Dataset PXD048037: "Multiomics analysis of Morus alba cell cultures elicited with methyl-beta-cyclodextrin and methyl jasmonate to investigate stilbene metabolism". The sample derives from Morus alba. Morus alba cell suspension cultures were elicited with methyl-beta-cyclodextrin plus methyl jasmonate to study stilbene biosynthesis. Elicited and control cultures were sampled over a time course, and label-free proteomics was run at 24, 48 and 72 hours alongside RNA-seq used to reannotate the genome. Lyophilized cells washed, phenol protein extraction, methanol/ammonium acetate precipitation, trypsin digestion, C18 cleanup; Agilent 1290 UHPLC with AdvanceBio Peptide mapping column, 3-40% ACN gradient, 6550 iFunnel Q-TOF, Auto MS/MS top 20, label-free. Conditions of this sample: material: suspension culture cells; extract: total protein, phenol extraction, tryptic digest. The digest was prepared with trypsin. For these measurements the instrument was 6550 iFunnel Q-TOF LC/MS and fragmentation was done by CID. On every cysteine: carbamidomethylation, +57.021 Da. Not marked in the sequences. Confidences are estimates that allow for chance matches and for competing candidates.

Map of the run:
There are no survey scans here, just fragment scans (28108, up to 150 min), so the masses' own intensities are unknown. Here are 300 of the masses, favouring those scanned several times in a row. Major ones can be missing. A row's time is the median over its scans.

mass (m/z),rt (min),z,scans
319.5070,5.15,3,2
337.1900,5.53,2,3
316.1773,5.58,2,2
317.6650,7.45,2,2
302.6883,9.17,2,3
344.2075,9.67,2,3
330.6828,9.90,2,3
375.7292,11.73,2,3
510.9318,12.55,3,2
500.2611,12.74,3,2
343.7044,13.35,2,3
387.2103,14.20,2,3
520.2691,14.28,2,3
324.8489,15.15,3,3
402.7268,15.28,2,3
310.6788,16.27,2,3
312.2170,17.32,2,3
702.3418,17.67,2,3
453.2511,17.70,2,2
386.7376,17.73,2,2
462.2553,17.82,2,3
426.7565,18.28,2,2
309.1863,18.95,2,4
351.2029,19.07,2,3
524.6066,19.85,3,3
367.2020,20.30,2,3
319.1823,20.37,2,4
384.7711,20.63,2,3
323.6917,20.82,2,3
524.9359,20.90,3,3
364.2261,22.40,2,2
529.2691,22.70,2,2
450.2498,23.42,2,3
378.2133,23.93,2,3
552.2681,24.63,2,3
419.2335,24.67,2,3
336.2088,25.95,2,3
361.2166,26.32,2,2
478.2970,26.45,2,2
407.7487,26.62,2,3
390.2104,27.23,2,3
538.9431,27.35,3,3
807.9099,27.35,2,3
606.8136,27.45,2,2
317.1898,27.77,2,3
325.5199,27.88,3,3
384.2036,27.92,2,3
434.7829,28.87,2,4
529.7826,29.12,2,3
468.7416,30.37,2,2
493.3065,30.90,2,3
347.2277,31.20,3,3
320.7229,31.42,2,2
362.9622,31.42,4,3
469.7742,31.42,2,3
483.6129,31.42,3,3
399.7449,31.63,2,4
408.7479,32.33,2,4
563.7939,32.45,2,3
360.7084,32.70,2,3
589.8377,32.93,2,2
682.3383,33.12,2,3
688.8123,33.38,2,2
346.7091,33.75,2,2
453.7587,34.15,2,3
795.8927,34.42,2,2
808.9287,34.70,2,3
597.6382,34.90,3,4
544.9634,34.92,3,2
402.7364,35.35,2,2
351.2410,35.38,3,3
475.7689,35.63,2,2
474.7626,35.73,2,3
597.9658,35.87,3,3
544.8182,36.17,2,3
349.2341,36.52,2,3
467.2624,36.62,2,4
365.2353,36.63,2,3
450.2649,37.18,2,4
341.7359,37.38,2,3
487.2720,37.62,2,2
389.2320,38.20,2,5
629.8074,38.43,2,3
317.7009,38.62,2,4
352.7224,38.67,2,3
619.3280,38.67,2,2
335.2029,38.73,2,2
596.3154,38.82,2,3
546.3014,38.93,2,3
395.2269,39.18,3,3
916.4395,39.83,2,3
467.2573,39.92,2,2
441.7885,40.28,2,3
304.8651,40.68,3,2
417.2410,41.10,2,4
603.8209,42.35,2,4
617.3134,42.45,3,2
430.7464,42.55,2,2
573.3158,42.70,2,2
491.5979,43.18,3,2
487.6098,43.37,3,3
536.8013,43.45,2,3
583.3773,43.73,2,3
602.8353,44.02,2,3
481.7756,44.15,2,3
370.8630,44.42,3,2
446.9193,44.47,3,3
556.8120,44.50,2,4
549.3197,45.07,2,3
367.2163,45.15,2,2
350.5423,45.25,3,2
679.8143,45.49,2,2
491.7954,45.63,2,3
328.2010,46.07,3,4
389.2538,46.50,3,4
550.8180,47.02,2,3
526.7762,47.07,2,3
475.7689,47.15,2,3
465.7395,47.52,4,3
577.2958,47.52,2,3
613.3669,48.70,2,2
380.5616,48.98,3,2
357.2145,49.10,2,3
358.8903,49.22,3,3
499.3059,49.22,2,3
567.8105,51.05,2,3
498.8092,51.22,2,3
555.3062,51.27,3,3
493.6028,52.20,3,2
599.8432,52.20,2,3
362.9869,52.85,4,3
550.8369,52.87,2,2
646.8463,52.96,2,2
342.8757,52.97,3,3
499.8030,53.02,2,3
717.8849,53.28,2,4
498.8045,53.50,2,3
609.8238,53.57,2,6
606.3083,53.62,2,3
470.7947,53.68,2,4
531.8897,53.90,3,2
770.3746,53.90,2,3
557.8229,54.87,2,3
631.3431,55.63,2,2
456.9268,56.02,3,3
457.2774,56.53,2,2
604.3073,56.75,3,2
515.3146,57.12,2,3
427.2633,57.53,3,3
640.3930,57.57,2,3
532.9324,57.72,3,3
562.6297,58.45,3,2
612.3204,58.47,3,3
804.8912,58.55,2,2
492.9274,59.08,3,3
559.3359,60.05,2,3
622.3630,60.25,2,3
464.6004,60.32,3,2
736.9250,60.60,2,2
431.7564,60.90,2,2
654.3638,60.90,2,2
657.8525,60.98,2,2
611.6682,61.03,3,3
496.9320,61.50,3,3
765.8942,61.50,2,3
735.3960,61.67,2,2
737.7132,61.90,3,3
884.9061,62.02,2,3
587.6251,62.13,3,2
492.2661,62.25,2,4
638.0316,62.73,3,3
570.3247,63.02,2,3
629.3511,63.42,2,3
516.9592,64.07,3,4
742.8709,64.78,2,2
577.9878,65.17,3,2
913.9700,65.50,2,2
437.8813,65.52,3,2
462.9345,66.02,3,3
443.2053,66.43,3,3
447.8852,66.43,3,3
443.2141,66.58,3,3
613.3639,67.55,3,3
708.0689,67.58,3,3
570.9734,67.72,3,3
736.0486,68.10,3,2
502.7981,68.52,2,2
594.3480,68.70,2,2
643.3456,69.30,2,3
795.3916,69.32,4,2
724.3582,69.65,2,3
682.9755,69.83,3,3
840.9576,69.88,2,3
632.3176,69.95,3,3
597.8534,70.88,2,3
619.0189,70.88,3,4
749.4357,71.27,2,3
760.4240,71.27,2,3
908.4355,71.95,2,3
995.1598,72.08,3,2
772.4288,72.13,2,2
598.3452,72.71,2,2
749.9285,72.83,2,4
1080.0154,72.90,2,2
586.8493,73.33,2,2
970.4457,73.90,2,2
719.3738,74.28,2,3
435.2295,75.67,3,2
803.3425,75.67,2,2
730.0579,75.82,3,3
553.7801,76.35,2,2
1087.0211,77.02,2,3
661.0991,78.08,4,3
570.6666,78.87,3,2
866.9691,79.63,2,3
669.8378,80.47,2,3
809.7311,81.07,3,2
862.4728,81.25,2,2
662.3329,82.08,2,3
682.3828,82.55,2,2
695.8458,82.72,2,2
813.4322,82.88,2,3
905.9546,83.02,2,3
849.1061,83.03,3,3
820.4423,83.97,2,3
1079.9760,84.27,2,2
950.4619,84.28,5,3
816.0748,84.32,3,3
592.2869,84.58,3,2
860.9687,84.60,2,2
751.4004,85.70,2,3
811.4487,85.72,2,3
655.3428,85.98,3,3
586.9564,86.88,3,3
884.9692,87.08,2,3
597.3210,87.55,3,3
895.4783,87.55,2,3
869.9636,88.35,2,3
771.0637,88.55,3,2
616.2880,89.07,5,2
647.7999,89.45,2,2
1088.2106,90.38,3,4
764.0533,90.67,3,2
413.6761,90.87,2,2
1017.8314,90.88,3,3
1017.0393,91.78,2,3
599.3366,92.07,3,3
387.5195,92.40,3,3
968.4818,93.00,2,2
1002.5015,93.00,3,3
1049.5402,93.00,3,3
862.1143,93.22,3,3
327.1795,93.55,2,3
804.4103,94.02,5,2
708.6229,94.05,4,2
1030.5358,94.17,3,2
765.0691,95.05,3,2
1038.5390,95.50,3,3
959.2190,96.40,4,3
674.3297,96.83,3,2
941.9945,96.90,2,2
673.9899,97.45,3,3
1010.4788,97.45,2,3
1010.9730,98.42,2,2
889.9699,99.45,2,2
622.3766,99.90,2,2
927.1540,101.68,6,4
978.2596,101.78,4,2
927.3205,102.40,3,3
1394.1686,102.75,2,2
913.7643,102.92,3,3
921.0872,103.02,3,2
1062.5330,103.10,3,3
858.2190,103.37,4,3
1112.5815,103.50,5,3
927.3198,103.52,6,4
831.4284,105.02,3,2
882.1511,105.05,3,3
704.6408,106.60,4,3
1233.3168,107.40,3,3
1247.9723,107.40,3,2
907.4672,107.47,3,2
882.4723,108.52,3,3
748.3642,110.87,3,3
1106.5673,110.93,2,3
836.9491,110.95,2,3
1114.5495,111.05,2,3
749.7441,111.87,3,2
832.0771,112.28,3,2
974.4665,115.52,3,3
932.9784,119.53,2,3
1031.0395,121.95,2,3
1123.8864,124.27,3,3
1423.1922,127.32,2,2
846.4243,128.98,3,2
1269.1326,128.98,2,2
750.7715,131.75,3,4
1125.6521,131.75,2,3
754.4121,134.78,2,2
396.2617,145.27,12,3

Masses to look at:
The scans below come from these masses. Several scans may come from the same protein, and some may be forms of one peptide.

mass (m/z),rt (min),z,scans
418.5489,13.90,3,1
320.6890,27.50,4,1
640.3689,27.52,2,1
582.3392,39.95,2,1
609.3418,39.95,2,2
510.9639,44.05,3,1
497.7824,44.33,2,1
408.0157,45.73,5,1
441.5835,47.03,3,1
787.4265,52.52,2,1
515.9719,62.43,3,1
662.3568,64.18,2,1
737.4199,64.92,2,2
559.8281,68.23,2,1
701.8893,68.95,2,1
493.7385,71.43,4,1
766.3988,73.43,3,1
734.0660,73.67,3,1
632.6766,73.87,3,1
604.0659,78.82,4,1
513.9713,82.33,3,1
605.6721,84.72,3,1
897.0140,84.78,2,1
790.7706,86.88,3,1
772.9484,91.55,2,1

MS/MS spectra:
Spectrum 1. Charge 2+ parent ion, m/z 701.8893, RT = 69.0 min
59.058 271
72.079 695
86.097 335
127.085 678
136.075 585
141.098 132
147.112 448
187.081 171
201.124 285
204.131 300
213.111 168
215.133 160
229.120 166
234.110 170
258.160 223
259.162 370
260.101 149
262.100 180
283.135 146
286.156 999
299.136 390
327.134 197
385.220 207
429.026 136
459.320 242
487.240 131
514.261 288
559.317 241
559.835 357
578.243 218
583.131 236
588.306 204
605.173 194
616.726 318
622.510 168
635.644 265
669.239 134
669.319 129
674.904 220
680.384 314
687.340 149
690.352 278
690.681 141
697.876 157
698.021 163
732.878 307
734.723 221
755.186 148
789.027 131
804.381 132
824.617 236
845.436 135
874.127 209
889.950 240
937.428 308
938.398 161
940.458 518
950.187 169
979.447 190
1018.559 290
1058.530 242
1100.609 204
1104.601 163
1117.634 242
Peak labels:
72.08	Imm-V
86.10	Imm-L/I
147.11	y1
258.16	a2
286.16	b2
385.22	b3
514.26	b4
559.32	y9²⁺
1018.56	y8
1058.53	b8
1100.61	y9-NH3
1117.63	y9
Candidate: VWVEEK[Carbamyl]MLVVK
P(correct): 75%
Lower-ranked matches: VWVEEKMLVVK[Carbamyl] (confidence 5%)
The fragments leave the site open.

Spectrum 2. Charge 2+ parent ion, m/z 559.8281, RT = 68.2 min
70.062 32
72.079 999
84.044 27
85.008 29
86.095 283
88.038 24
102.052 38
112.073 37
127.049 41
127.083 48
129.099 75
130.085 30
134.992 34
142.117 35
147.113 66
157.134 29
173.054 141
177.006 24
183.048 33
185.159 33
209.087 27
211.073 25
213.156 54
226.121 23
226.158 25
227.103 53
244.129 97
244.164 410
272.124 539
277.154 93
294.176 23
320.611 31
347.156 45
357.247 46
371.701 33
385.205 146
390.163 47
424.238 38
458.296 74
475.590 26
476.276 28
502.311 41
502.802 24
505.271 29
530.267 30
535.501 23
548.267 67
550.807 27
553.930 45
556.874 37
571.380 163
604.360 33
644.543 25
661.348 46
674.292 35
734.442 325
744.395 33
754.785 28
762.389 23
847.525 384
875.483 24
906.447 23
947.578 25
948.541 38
Peak labels:
72.08	Imm-V
86.10	Imm-L/I
88.04	a1
130.09	y1-NH3
147.11	y1
173.05	b2
244.13	a3
244.16	y2
272.12	b3
277.15	int(LY)
357.25	y3
385.21	b4
458.30	y4
502.31	y9²⁺
530.27	b5-H2O
548.27	b5
571.38	y5
661.35	b6
734.44	y6
744.40	b7-H2O
762.39	b7
847.53	y7
875.48	b8
Candidate: DGVLYITIPK
P(correct): 99%

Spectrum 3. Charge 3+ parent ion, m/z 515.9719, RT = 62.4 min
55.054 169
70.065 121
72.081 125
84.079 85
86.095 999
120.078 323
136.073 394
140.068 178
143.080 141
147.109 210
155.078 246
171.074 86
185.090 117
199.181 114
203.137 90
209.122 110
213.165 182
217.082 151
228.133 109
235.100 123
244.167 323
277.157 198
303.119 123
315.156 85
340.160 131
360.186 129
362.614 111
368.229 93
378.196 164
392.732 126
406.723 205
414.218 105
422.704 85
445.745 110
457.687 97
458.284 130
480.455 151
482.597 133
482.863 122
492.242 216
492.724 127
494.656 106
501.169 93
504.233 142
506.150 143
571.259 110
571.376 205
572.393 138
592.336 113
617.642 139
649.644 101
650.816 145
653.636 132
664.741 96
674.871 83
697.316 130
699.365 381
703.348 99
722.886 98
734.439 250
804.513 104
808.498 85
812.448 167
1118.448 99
Compared with scan 2, the neutral mass is about 427.25 Da heavier. Shared peaks include that scan's y2, y5 and y6. Moved by the same mass: that scan's b3 to 699.37 (b7 here), b4 to 812.45 (b8 here).
Peak labels:
70.07	Imm-P
72.08	Imm-V
84.08	Imm-K-NH3
86.10	Imm-L/I
136.07	Imm-Y
244.17	y2
406.72	b8²⁺
571.38	y5
699.37	b7
734.44	y6
812.45	b8
Candidate: AEVKDGVLYITIPK
P(correct): 90%

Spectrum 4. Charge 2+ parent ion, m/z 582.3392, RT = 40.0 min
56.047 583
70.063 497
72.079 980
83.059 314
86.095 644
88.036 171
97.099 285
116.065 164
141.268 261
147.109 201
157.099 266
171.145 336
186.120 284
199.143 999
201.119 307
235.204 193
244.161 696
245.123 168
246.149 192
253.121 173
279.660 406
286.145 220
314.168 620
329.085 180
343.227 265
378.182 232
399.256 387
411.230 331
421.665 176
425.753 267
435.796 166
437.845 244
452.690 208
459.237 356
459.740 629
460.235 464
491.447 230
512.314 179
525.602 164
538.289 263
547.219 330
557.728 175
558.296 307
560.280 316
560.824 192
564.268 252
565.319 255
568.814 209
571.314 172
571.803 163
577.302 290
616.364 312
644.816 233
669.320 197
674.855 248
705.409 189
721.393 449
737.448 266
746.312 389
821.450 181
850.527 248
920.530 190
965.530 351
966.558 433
Peak labels:
70.06	Imm-P
72.08	Imm-V
86.10	Imm-L/I
147.11	y1
171.15	a2
199.14	b2
244.16	y2
314.17	b3
343.23	y3
411.23	b8²⁺
425.75	y8²⁺
565.32	b6-H2O
821.45	b8
850.53	y8
920.53	b9
965.53	y9
Candidate: VVDLGVTHVPK
P(correct): 65%

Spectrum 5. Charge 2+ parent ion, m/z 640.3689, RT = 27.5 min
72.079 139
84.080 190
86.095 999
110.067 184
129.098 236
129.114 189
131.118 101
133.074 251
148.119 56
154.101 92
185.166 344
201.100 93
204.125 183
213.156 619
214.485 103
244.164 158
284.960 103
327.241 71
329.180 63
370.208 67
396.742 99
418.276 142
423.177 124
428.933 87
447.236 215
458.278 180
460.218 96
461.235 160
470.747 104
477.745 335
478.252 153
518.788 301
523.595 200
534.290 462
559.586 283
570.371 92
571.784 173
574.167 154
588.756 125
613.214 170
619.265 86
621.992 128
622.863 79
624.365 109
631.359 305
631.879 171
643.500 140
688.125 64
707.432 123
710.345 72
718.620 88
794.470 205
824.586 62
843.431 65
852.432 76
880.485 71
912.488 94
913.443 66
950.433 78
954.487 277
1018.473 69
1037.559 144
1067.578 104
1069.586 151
Peak labels:
72.08	Imm-V
84.08	Imm-K-NH3
86.10	Imm-L/I
129.11	Imm-R
185.17	a2
213.16	b2
244.16	y2
477.75	y8²⁺
518.79	b9²⁺
534.29	y9²⁺
570.37	y5
631.36	precursor-H2O²⁺
707.43	y6
794.47	y7
880.49	b8
954.49	y8
1067.58	y9
Candidate: VILCSHLGRPK
P(correct): 99%

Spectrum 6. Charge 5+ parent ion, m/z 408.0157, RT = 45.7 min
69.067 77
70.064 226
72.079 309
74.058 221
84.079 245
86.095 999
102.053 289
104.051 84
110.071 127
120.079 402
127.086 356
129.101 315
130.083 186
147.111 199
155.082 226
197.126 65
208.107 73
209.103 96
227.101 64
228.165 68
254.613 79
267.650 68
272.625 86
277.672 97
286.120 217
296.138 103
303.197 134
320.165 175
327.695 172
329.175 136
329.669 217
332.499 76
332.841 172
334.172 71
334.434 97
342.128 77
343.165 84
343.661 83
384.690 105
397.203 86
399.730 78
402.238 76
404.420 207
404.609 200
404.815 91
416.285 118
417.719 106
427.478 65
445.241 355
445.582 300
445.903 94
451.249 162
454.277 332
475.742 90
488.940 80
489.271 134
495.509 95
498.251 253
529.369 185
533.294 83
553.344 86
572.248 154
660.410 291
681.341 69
Peak labels:
70.06	Imm-P
72.08	Imm-V
84.08	Imm-K-NH3
86.10	Imm-L/I
102.05	Imm-E
110.07	Imm-H
120.08	Imm-F
129.10	y1-H2O
147.11	y1
296.14	b3
327.70	y6²⁺
342.13	int(PED)
343.17	b6²⁺
404.42	precursor-H2O⁵⁺
404.61	precursor-NH3⁵⁺
451.25	y12³⁺
454.28	y4
488.94	y13³⁺
489.27	y13³⁺ 13C
553.34	y5
572.25	b5
Candidate: GTHFEIEVKPEDTVAHVK
P(correct): 40%

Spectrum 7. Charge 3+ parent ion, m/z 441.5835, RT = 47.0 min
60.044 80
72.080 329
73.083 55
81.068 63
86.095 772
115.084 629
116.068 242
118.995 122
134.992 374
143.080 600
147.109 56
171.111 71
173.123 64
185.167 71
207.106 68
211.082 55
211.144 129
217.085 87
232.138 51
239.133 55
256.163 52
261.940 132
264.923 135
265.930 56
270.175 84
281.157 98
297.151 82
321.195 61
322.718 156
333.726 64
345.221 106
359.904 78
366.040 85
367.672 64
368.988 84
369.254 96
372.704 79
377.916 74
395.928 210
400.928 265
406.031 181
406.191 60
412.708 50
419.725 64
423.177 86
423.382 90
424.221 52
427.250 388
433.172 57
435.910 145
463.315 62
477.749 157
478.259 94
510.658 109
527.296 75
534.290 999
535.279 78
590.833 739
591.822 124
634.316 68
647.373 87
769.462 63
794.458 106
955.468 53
Peak labels: no ion series assigned
Candidate: unassigned

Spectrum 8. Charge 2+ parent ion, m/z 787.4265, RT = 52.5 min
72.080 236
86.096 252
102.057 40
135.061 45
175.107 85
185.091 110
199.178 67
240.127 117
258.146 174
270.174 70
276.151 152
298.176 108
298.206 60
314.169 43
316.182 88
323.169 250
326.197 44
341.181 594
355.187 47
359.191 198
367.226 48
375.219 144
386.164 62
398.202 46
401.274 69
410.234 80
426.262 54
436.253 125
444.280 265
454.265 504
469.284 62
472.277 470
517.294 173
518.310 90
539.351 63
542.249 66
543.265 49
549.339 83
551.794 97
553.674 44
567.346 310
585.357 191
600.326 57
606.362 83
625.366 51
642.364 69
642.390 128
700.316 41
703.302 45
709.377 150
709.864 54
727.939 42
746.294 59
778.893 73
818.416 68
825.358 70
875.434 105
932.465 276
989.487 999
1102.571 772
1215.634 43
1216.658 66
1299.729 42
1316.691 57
Peak labels:
72.08	Imm-V
86.10	Imm-L/I
258.15	b3
276.15	y2
341.18	b4-H2O
359.19	b4
375.22	y3
444.28	a5
454.27	b5-H2O
472.28	b5
517.29	y5
551.79	y12²⁺
567.35	b6-H2O
585.36	b6
642.39	b7
709.38	y15²⁺
818.42	y8
875.43	y9
932.47	y10
989.49	y11
1102.57	y12
1215.63	y13
1316.69	y14
Candidate: GVTTIIGGGDSVAAVEK
P(correct): 99%

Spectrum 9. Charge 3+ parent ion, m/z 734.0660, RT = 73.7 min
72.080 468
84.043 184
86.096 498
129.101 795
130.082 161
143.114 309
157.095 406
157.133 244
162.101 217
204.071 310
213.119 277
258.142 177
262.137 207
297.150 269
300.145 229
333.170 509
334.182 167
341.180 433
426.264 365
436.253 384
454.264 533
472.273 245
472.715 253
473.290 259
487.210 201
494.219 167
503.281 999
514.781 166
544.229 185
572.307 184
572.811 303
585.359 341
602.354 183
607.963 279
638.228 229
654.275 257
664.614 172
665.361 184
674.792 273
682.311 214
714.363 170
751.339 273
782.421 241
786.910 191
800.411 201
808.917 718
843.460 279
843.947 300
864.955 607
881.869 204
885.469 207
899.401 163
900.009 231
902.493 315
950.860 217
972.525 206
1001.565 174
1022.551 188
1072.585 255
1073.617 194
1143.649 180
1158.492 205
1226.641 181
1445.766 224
Relative to scan 8, the neutral mass is about 626.34 Da heavier. Recurring here: that scan's b3, b5 and b6. Moved by the same mass, divided by the ion's charge: scan 8's y2 to 902.49 (y8 here), y3 to 1001.57 (y9 here), y5 to 1143.65 (y11 here), y12²⁺ to 864.96 (y18²⁺ here), y15²⁺ to 1022.55 (y21²⁺ here).
Peak labels:
72.08	Imm-V
84.04	Imm-E-H2O
86.10	Imm-L/I
129.10	a2
157.10	b2
258.14	b3
262.14	y2
341.18	b4-H2O
454.26	b5-H2O
472.27	b5
503.28	y5
585.36	b6
602.35	y6
665.36	y13²⁺
714.36	y14-NH3²⁺
864.96	y18²⁺
885.47	y8-NH3
902.49	y8
1001.57	y9
1022.55	y21²⁺
1072.59	y10
1143.65	y11
Candidate: GVTTIIGGGDSVAAVEK[Carbamyl]VGLADK
P(correct): 75%

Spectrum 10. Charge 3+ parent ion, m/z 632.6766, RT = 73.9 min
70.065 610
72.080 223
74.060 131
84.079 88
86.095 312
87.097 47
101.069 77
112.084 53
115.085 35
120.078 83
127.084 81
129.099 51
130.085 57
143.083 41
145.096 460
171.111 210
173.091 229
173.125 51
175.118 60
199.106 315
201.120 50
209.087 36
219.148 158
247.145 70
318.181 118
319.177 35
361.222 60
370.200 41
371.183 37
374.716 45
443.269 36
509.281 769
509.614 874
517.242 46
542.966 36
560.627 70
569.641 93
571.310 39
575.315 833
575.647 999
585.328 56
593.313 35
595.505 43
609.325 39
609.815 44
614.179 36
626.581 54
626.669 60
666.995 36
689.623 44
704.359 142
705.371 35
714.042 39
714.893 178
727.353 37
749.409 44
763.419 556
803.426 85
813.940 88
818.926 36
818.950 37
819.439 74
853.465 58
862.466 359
Peak labels:
70.07	Imm-P
74.06	a1
86.10	Imm-L/I
120.08	Imm-F
145.10	a2
173.09	b2
175.12	y1
542.97	y14³⁺
575.32	y15³⁺
575.65	y15³⁺ 13C
609.82	y10²⁺
626.67	precursor-H2O³⁺
714.89	y12²⁺
763.42	y13²⁺
813.94	y14²⁺
853.47	y15-H2O²⁺
862.47	y7
Candidate: TAPTPPIGLWDRFPTAR
P(correct): 90%

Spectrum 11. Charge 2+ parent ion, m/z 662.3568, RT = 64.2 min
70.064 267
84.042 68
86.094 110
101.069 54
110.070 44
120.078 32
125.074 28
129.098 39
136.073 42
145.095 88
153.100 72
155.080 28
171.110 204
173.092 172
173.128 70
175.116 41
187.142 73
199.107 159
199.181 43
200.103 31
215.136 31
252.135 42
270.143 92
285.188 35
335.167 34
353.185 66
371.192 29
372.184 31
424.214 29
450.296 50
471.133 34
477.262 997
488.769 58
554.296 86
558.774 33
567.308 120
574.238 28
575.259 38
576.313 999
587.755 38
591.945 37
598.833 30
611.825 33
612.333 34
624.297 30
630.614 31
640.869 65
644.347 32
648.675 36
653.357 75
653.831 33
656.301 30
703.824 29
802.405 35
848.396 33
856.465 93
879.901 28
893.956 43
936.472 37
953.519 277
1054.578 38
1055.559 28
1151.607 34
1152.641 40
Compared with scan 10, the neutral mass is about 572.31 Da lighter. Shared peaks include scan 10's b2 and y1. Moved by the same mass, divided by the ion's charge: that scan's y13²⁺ to 477.26 (y8²⁺ here).
Peak labels:
70.06	Imm-P
86.09	Imm-L/I
145.10	a2
155.08	b2-H2O
173.09	b2
175.12	y1
199.11	int(PT)
252.14	b3-H2O
270.14	b3
353.19	b4-H2O
371.19	b4
477.26	y8²⁺
567.31	y10-H2O²⁺
576.31	y10²⁺
611.83	y11²⁺
653.36	precursor-H2O²⁺
653.83	precursor-NH3²⁺
856.47	y7
953.52	y8
1054.58	y9
1151.61	y10
Candidate: TAPTPPIGLWDR
P(correct): 99%

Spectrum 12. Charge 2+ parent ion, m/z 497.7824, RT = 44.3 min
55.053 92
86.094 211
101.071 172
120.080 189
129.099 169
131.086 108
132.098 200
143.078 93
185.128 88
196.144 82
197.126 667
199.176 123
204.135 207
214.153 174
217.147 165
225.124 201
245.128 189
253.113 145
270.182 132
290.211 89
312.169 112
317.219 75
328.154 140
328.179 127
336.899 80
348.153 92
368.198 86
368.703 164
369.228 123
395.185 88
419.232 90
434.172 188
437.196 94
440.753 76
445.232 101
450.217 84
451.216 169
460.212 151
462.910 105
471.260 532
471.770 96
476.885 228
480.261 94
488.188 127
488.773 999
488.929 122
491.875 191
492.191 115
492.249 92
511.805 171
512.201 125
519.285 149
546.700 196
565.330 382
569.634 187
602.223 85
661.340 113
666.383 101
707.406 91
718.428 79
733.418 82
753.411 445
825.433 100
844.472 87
Peak labels:
86.09	Imm-L/I
101.07	a1
120.08	Imm-F
204.14	y2
214.15	a2
225.12	b2-NH3
317.22	y3
368.20	y7-H2O²⁺
368.70	y7-NH3²⁺
419.23	int(TFLG)
488.77	precursor-H2O²⁺
565.33	y5
666.38	y6
753.41	y7
Candidate: QLSTTFLGK
P(correct): 98%

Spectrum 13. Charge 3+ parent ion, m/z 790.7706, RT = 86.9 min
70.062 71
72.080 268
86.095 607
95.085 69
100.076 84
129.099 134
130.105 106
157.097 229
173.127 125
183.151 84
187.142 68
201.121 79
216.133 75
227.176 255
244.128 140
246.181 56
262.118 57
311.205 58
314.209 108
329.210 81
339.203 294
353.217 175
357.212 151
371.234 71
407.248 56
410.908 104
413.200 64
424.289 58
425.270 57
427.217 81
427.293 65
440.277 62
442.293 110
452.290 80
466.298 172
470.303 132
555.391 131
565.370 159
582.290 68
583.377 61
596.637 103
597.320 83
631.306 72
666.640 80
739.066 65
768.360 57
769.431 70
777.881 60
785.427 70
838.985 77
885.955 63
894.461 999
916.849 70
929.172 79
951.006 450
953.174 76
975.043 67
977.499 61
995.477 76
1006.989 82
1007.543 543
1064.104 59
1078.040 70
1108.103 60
Peak labels:
70.06	Imm-P
72.08	Imm-V
86.10	Imm-L/I
157.10	b2
173.13	int(SI-CO)
201.12	int(SI)
216.13	a3
227.18	int(IL)
244.13	b3
314.21	int(SIL)
339.20	b4-H2O
357.21	b4
413.20	int(PTDV)
427.22	int(LPTD)
427.29	int(SILL)
452.29	b5-H2O
470.30	b5
565.37	b6-H2O
582.29	y11²⁺
583.38	b6
631.31	y6
885.96	y17-NH3²⁺
894.46	y17²⁺
951.01	y18²⁺
977.50	y9
1007.54	y19²⁺
1064.10	y20²⁺
Candidate: GVSILLPTDVVIADKFAPDANSK
P(correct): 90%

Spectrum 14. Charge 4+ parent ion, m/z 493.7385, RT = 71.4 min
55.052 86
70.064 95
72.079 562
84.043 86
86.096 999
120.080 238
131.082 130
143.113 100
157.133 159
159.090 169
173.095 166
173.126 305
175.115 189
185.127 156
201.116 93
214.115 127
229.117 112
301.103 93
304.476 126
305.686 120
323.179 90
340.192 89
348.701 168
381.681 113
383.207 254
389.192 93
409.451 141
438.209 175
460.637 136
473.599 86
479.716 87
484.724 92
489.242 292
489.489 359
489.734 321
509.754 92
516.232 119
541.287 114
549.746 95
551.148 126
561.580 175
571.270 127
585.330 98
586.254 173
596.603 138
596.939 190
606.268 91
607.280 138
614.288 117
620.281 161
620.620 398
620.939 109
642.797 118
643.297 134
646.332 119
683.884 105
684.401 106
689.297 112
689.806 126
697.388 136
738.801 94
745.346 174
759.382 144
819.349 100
Peak labels: no ion series assigned
Candidate: no reliable match

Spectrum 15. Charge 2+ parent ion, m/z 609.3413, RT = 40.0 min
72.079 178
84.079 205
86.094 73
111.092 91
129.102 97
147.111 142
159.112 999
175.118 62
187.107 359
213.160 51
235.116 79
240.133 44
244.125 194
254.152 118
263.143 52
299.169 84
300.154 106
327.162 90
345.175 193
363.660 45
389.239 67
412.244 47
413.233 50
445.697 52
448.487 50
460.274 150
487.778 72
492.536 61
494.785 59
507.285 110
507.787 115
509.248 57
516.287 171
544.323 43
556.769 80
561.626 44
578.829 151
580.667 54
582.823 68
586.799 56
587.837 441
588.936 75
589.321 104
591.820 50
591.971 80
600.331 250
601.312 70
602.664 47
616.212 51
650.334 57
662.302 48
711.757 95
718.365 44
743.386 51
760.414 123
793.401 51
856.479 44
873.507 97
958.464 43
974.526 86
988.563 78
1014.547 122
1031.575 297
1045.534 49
Peak labels:
72.08	Imm-V
84.08	Imm-K-NH3
86.09	Imm-L/I
129.10	y1-H2O
147.11	y1
159.11	a2
187.11	b2
244.13	b3
327.16	b4-H2O
345.18	b4
389.24	y3
460.27	y4
487.78	y8²⁺
507.29	y9-H2O²⁺
507.79	y9-NH3²⁺
516.29	y9²⁺
589.32	y5
600.33	precursor-H2O²⁺
743.39	y6-NH3
760.41	y6
856.48	y7-NH3
873.51	y7
1014.55	y9-NH3
1031.58	y9
Candidate: SVGTLK[Carbamyl]EAELK
P(correct): 90%

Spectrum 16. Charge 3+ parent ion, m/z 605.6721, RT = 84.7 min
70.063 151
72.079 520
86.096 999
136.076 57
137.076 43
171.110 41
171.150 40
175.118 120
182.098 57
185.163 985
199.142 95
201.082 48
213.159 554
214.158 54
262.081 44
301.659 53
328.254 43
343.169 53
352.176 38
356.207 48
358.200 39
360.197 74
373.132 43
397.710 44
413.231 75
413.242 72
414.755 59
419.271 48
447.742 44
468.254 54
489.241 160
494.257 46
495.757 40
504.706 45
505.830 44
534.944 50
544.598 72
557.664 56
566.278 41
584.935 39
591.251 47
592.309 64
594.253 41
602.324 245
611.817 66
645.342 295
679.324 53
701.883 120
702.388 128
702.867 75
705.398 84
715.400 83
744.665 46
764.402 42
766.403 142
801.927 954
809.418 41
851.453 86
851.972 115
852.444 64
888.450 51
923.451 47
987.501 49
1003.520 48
Peak labels:
70.06	Imm-P
72.08	Imm-V
86.10	Imm-L/I
175.12	y1
185.16	a2
213.16	b2
343.17	y3-NH3
360.20	y3
413.24	b4
414.76	y7²⁺
489.24	y4
602.32	y5
645.34	y12²⁺
701.88	y13²⁺
702.39	y13²⁺ 13C
715.40	y6
766.40	y14²⁺
801.93	y15²⁺
851.45	y16²⁺
888.45	b9
987.50	b10
Candidate: LVAELPEGGVLLLENAR with a sodium ion in place of a proton (+21.982 Da); the site is not settled
P(correct): 90%

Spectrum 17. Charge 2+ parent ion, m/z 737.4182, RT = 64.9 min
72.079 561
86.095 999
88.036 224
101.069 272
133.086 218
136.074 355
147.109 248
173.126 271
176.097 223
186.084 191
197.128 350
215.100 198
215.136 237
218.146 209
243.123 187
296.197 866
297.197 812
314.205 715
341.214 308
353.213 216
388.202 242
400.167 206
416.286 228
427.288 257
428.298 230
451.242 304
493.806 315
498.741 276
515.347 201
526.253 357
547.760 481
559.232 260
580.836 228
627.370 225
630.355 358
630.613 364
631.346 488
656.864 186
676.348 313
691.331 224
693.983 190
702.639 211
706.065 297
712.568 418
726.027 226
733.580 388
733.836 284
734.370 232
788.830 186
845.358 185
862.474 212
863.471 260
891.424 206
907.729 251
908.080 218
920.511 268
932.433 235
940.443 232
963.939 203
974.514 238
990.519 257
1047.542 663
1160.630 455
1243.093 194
Peak labels:
72.08	Imm-V
86.10	Imm-L/I
101.07	Imm-Q
147.11	y1
197.13	b2-H2O
215.14	b2
296.20	b3-H2O
314.21	b3
416.29	y4
427.29	b4
515.35	y5
630.36	y12²⁺
862.47	y8
990.52	y9
1047.54	y10
1160.63	y11
Candidate: LTVIGQMDTVAVVK
P(correct): 99%

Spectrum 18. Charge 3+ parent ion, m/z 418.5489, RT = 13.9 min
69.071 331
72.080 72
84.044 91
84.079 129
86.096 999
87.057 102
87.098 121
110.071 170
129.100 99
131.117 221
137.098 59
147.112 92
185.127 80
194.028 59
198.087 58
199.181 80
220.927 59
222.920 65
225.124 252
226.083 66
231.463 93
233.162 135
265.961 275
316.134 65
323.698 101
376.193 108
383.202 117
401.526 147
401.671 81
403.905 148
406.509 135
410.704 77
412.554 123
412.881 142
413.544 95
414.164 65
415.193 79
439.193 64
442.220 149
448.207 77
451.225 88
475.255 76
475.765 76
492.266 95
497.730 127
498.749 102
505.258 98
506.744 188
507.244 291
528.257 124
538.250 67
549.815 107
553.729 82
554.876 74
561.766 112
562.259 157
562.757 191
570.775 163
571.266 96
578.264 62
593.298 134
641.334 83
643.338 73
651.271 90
Peak labels:
84.04	Imm-E-H2O
86.10	Imm-L/I
87.10	Imm-L/I 13C
110.07	Imm-H
225.12	b2-NH3
376.19	y6-H2O²⁺
442.22	y7²⁺
497.73	y8-H2O²⁺
506.74	y8²⁺
528.26	y4
561.77	y9-H2O²⁺
562.26	y9-NH3²⁺
562.76	y9-NH3²⁺ 13C
570.78	y9²⁺
641.33	y5
Candidate: IQENQLSEHR
P(correct): 65%

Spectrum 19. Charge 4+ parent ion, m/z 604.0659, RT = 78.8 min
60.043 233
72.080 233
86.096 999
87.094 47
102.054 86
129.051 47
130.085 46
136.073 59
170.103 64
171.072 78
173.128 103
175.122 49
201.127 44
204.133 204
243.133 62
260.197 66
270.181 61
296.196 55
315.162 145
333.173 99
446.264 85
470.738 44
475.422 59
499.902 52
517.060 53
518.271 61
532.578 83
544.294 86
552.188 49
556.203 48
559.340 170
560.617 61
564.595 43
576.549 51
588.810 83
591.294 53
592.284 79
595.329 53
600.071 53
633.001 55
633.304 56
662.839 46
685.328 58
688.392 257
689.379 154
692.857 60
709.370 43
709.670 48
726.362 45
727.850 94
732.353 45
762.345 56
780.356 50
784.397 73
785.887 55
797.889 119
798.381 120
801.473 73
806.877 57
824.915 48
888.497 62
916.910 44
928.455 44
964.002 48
Peak labels: no ion series assigned
Candidate: none found

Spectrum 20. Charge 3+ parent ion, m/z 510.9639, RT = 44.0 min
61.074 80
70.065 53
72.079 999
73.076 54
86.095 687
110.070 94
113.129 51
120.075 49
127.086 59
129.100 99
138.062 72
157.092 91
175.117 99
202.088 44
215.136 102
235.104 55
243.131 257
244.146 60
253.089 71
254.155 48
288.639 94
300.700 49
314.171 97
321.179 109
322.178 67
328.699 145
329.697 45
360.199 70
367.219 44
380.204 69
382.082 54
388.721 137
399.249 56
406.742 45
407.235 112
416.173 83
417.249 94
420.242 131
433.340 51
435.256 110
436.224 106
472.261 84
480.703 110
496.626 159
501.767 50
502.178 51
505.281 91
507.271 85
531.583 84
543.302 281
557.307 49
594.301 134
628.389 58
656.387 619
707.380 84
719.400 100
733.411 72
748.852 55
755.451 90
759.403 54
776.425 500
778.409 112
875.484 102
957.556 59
Peak labels:
70.07	Imm-P
72.08	Imm-V
86.10	Imm-L/I
321.18	y3
328.70	b6²⁺
360.20	y7²⁺
380.20	y8-NH3²⁺
388.72	y8²⁺
406.74	b8²⁺
420.24	y4
435.26	b9²⁺
472.26	b4
505.28	precursor-NH3³⁺
543.30	b5
557.31	y12-NH3²⁺
628.39	a6
656.39	b6
719.40	y7
755.45	b7
759.40	y8-NH3
776.43	y8
875.48	y9
Candidate: RPFAAIVGGAK[Carbamyl]VSSK
P(correct): 80%

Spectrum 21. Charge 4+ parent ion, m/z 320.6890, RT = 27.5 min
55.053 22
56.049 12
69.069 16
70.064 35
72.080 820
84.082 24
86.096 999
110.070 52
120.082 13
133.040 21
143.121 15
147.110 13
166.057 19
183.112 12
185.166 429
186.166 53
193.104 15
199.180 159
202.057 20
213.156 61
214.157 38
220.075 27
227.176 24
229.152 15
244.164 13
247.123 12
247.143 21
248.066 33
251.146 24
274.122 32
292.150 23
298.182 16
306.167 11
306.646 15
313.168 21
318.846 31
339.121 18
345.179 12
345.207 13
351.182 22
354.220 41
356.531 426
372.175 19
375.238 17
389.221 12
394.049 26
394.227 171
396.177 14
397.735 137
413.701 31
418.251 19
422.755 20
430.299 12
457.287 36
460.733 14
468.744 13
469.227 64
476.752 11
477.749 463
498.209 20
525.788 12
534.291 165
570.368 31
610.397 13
Same neutral mass as scan 5, at another charge and at about the same time. The peaks in common include that scan's b2, y2, y5, y8²⁺ and y9²⁺.
Peak labels:
70.06	Imm-P
72.08	Imm-V
86.10	Imm-L/I
110.07	Imm-H
185.17	a2
199.18	int(IL-CO)
213.16	b2
227.18	int(IL)
229.15	y4²⁺
244.16	y2
274.12	int(LC)
354.22	y6²⁺
356.53	y9³⁺
389.22	y7-NH3²⁺
394.23	y10³⁺
397.74	y7²⁺
457.29	y4
468.74	y8-H2O²⁺
477.75	y8²⁺
498.21	int(LCSH)
525.79	y9-NH3²⁺
534.29	y9²⁺
570.37	y5
Candidate: VILCSHLGRPK
P(correct): 99%

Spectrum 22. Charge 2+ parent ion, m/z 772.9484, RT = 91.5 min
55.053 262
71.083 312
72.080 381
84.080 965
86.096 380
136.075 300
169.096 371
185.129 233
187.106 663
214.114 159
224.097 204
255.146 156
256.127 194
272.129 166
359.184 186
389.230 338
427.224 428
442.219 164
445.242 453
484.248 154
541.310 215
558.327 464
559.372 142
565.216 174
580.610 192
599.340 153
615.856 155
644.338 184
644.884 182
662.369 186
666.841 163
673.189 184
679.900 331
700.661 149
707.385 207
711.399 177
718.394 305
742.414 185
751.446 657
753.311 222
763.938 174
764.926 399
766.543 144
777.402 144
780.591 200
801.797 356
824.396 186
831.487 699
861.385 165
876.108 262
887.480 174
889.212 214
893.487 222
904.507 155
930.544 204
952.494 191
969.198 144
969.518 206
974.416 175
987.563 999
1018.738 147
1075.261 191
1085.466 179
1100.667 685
Peak labels:
72.08	Imm-V
84.08	Imm-K-NH3
86.10	Imm-L/I
169.10	b2-H2O
187.11	b2
256.13	b3-H2O
427.22	b4-H2O
445.24	b4
558.33	b5
679.90	y12²⁺
718.39	y6
763.94	precursor-H2O²⁺
831.49	y7
930.54	y8
987.56	y9
1100.67	y10
Candidate: VSSK[Carbamyl]IGVIESLLEK
P(correct): 40%

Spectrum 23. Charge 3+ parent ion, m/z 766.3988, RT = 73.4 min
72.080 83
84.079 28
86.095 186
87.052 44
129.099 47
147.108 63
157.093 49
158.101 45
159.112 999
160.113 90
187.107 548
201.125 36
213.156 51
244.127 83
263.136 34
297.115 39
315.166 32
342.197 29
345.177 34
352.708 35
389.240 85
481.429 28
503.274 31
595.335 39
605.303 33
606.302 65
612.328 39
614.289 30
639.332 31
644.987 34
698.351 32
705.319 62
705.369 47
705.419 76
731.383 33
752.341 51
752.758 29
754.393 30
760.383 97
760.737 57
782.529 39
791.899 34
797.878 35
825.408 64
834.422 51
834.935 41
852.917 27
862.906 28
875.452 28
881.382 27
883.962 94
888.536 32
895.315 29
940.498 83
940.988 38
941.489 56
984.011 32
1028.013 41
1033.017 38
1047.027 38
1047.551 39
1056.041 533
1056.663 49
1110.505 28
Peak labels:
72.08	Imm-V
86.10	Imm-L/I
159.11	a2
187.11	b2
244.13	b3
345.18	int(GSSL)
352.71	y6²⁺
389.24	y3
612.33	b7-H2O
705.32	b13²⁺
705.37	y12²⁺
760.38	precursor-H2O³⁺
825.41	y14-H2O²⁺
834.42	y14²⁺
875.45	y15-NH3²⁺
883.96	y15²⁺
888.54	y8
940.50	y16²⁺
984.01	y17²⁺
1047.03	y19-H2O²⁺
1056.04	y19²⁺
Candidate: SVGSSLVEEDKYDLATTLLEK
P(correct): 99%

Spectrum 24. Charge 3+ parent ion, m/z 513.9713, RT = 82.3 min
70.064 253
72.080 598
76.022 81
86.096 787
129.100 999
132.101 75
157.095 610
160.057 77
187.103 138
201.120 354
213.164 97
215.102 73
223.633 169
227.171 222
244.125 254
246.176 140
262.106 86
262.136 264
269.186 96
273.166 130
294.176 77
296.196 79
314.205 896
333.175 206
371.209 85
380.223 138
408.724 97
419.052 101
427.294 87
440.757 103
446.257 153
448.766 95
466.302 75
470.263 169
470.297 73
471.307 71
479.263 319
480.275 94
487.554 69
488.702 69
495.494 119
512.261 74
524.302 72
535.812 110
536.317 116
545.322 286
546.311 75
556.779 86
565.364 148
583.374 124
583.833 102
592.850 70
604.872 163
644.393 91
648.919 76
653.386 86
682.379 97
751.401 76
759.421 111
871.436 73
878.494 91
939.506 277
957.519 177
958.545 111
Relative to scan 13, the neutral mass is about 830.40 Da lighter. The peaks in common include scan 13's b2, b3, b5 and b6. Moved by the same mass, divided by the ion's charge: scan 13's y17²⁺ to 479.26 (y9²⁺ here), y18²⁺ to 535.81 (y10²⁺ here).
Peak labels:
70.06	Imm-P
72.08	Imm-V
86.10	Imm-L/I
129.10	a2
157.10	b2
201.12	int(SI)
215.10	int(DV)
223.63	y4²⁺
244.13	b3
262.14	y2
273.17	y5²⁺
296.20	int(SIL-H2O)
314.21	int(SIL)
333.18	y3
371.21	y7-H2O²⁺
380.22	y7²⁺
446.26	y4
470.26	y9-H2O²⁺
470.30	b5
479.26	y9²⁺
535.81	y10²⁺
536.32	y10²⁺ 13C
545.32	y5
565.36	b6-H2O
583.37	b6
583.83	y11-NH3²⁺
644.39	y6
759.42	y7
878.49	b9-H2O
939.51	y9-H2O
957.52	y9
Candidate: GVSILLPTDVVIADK
P(correct): 99%

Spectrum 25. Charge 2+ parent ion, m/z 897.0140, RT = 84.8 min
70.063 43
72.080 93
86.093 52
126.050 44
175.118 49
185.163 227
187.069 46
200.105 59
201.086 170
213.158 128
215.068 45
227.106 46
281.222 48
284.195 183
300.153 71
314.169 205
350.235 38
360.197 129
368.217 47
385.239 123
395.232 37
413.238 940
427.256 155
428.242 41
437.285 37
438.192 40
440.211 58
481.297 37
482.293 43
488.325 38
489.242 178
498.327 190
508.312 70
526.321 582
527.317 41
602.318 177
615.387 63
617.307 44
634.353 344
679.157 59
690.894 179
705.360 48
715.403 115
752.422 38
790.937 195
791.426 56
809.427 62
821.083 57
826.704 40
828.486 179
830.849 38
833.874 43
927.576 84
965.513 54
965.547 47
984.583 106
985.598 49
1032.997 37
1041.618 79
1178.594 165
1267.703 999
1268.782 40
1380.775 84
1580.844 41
Relative to scan 16, this peptide measures about 21.98 Da lighter. Recurring here: that scan's b2, b4, y1, y3, y4, y5 and y6. Moved by the same mass, divided by the ion's charge: scan 16's y12²⁺ to 634.35, y13²⁺ to 690.89, y15²⁺ to 790.94.
Peak labels:
70.06	Imm-P
72.08	Imm-V
175.12	y1
185.16	a2
187.07	int(EG)
201.09	int(AE)
213.16	b2
284.20	b3
300.15	int(VAE)
314.17	int(AEL)
360.20	y3
395.23	b4-H2O
413.24	b4
440.21	int(PEGGV)
489.24	y4
498.33	a5
508.31	b5-H2O
526.32	b5
602.32	y5
634.35	y12²⁺
690.89	y13²⁺
715.40	y6
752.42	b7
790.94	y15²⁺
791.43	b8-H2O
809.43	b8
828.49	y7
927.58	y8
965.55	b10
984.58	y9
1041.62	y10
1267.70	y12
1380.78	y13
1580.84	y15
Candidate: LVAELPEGGVLLLENAR
P(correct): 99%

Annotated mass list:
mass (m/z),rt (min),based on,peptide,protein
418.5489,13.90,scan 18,IQENQLSEHR (uncertain),"LsmAD domain-containing protein (W9QDV1), if the peptide is right"
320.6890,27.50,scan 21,VILCSHLGRPK,Phosphoglycerate kinase (W9QWX1)
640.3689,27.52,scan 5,VILCSHLGRPK,Phosphoglycerate kinase (W9QWX1)
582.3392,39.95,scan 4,VVDLGVTHVPK (uncertain),"PPPDE domain-containing protein (W9S355), if the peptide is right"
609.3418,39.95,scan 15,SVGTLK[Carbamyl]EAELK,Phosphoglycerate kinase (W9QWX1)
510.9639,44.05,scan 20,RPFAAIVGGAK[Carbamyl]VSSK (uncertain),"Phosphoglycerate kinase (W9QWX1), if the peptide is right"
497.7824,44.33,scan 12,QLSTTFLGK,PPPDE domain-containing protein (W9S355)
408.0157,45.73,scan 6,GTHFEIEVKPEDTVAHVK (only a guess),-
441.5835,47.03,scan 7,no label,-
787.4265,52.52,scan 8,GVTTIIGGGDSVAAVEK,Phosphoglycerate kinase (W9QWX1)
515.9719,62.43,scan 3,AEVKDGVLYITIPK,SHSP domain-containing protein (W9RCI5)
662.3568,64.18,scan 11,TAPTPPIGLWDR,SHSP domain-containing protein (W9RCI5)
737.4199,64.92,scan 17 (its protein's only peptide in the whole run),LTVIGQMDTVAVVK,HMA domain-containing protein (W9QN89) (rests on one peptide)
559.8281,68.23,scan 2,DGVLYITIPK,SHSP domain-containing protein (W9RCI5)
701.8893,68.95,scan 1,VWVEEK[Carbamyl]MLVVK (uncertain),"SHSP domain-containing protein (W9RCI5), if the peptide is right"
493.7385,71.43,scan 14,no label,-
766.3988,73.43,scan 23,SVGSSLVEEDKYDLATTLLEK,Phosphoglycerate kinase (W9QWX1)
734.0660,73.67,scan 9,GVTTIIGGGDSVAAVEK[Carbamyl]VGLADK (uncertain),"Phosphoglycerate kinase (W9QWX1), if the peptide is right"
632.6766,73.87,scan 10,TAPTPPIGLWDRFPTAR,SHSP domain-containing protein (W9RCI5)
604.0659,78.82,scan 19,no label,-
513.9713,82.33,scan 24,GVSILLPTDVVIADK,Phosphoglycerate kinase (W9QWX1)
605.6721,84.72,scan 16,"LVAELPEGGVLLLENAR, carrying a sodium ion in place of a proton (+21.982 Da) at an undetermined site",Phosphoglycerate kinase (W9QWX1)
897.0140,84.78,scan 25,LVAELPEGGVLLLENAR,Phosphoglycerate kinase (W9QWX1)
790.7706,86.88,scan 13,GVSILLPTDVVIADKFAPDANSK,Phosphoglycerate kinase (W9QWX1)
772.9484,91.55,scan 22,VSSK[Carbamyl]IGVIESLLEK (only a guess),"Phosphoglycerate kinase (W9QWX1), if the peptide is right"

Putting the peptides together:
- Scans 2, 3, 10 and 11: 4 peptides of SHSP domain-containing protein (L484_027612, W9RCI5, Morus notabilis). These scans cover residues 72-88 and 199-212 of its 225 residues. Scan 1 may belong here too.
- Scans 5, 8, 13, 15, 16, 21, 23, 24 and 25: 7 peptides of Phosphoglycerate kinase (L484_003013, W9QWX1, Morus notabilis). These scans cover residues 6-16, 59-69, 106-122, 237-257, 262-284 and 350-366 of its 401 residues. Scans 9, 20 and 22 may belong here too.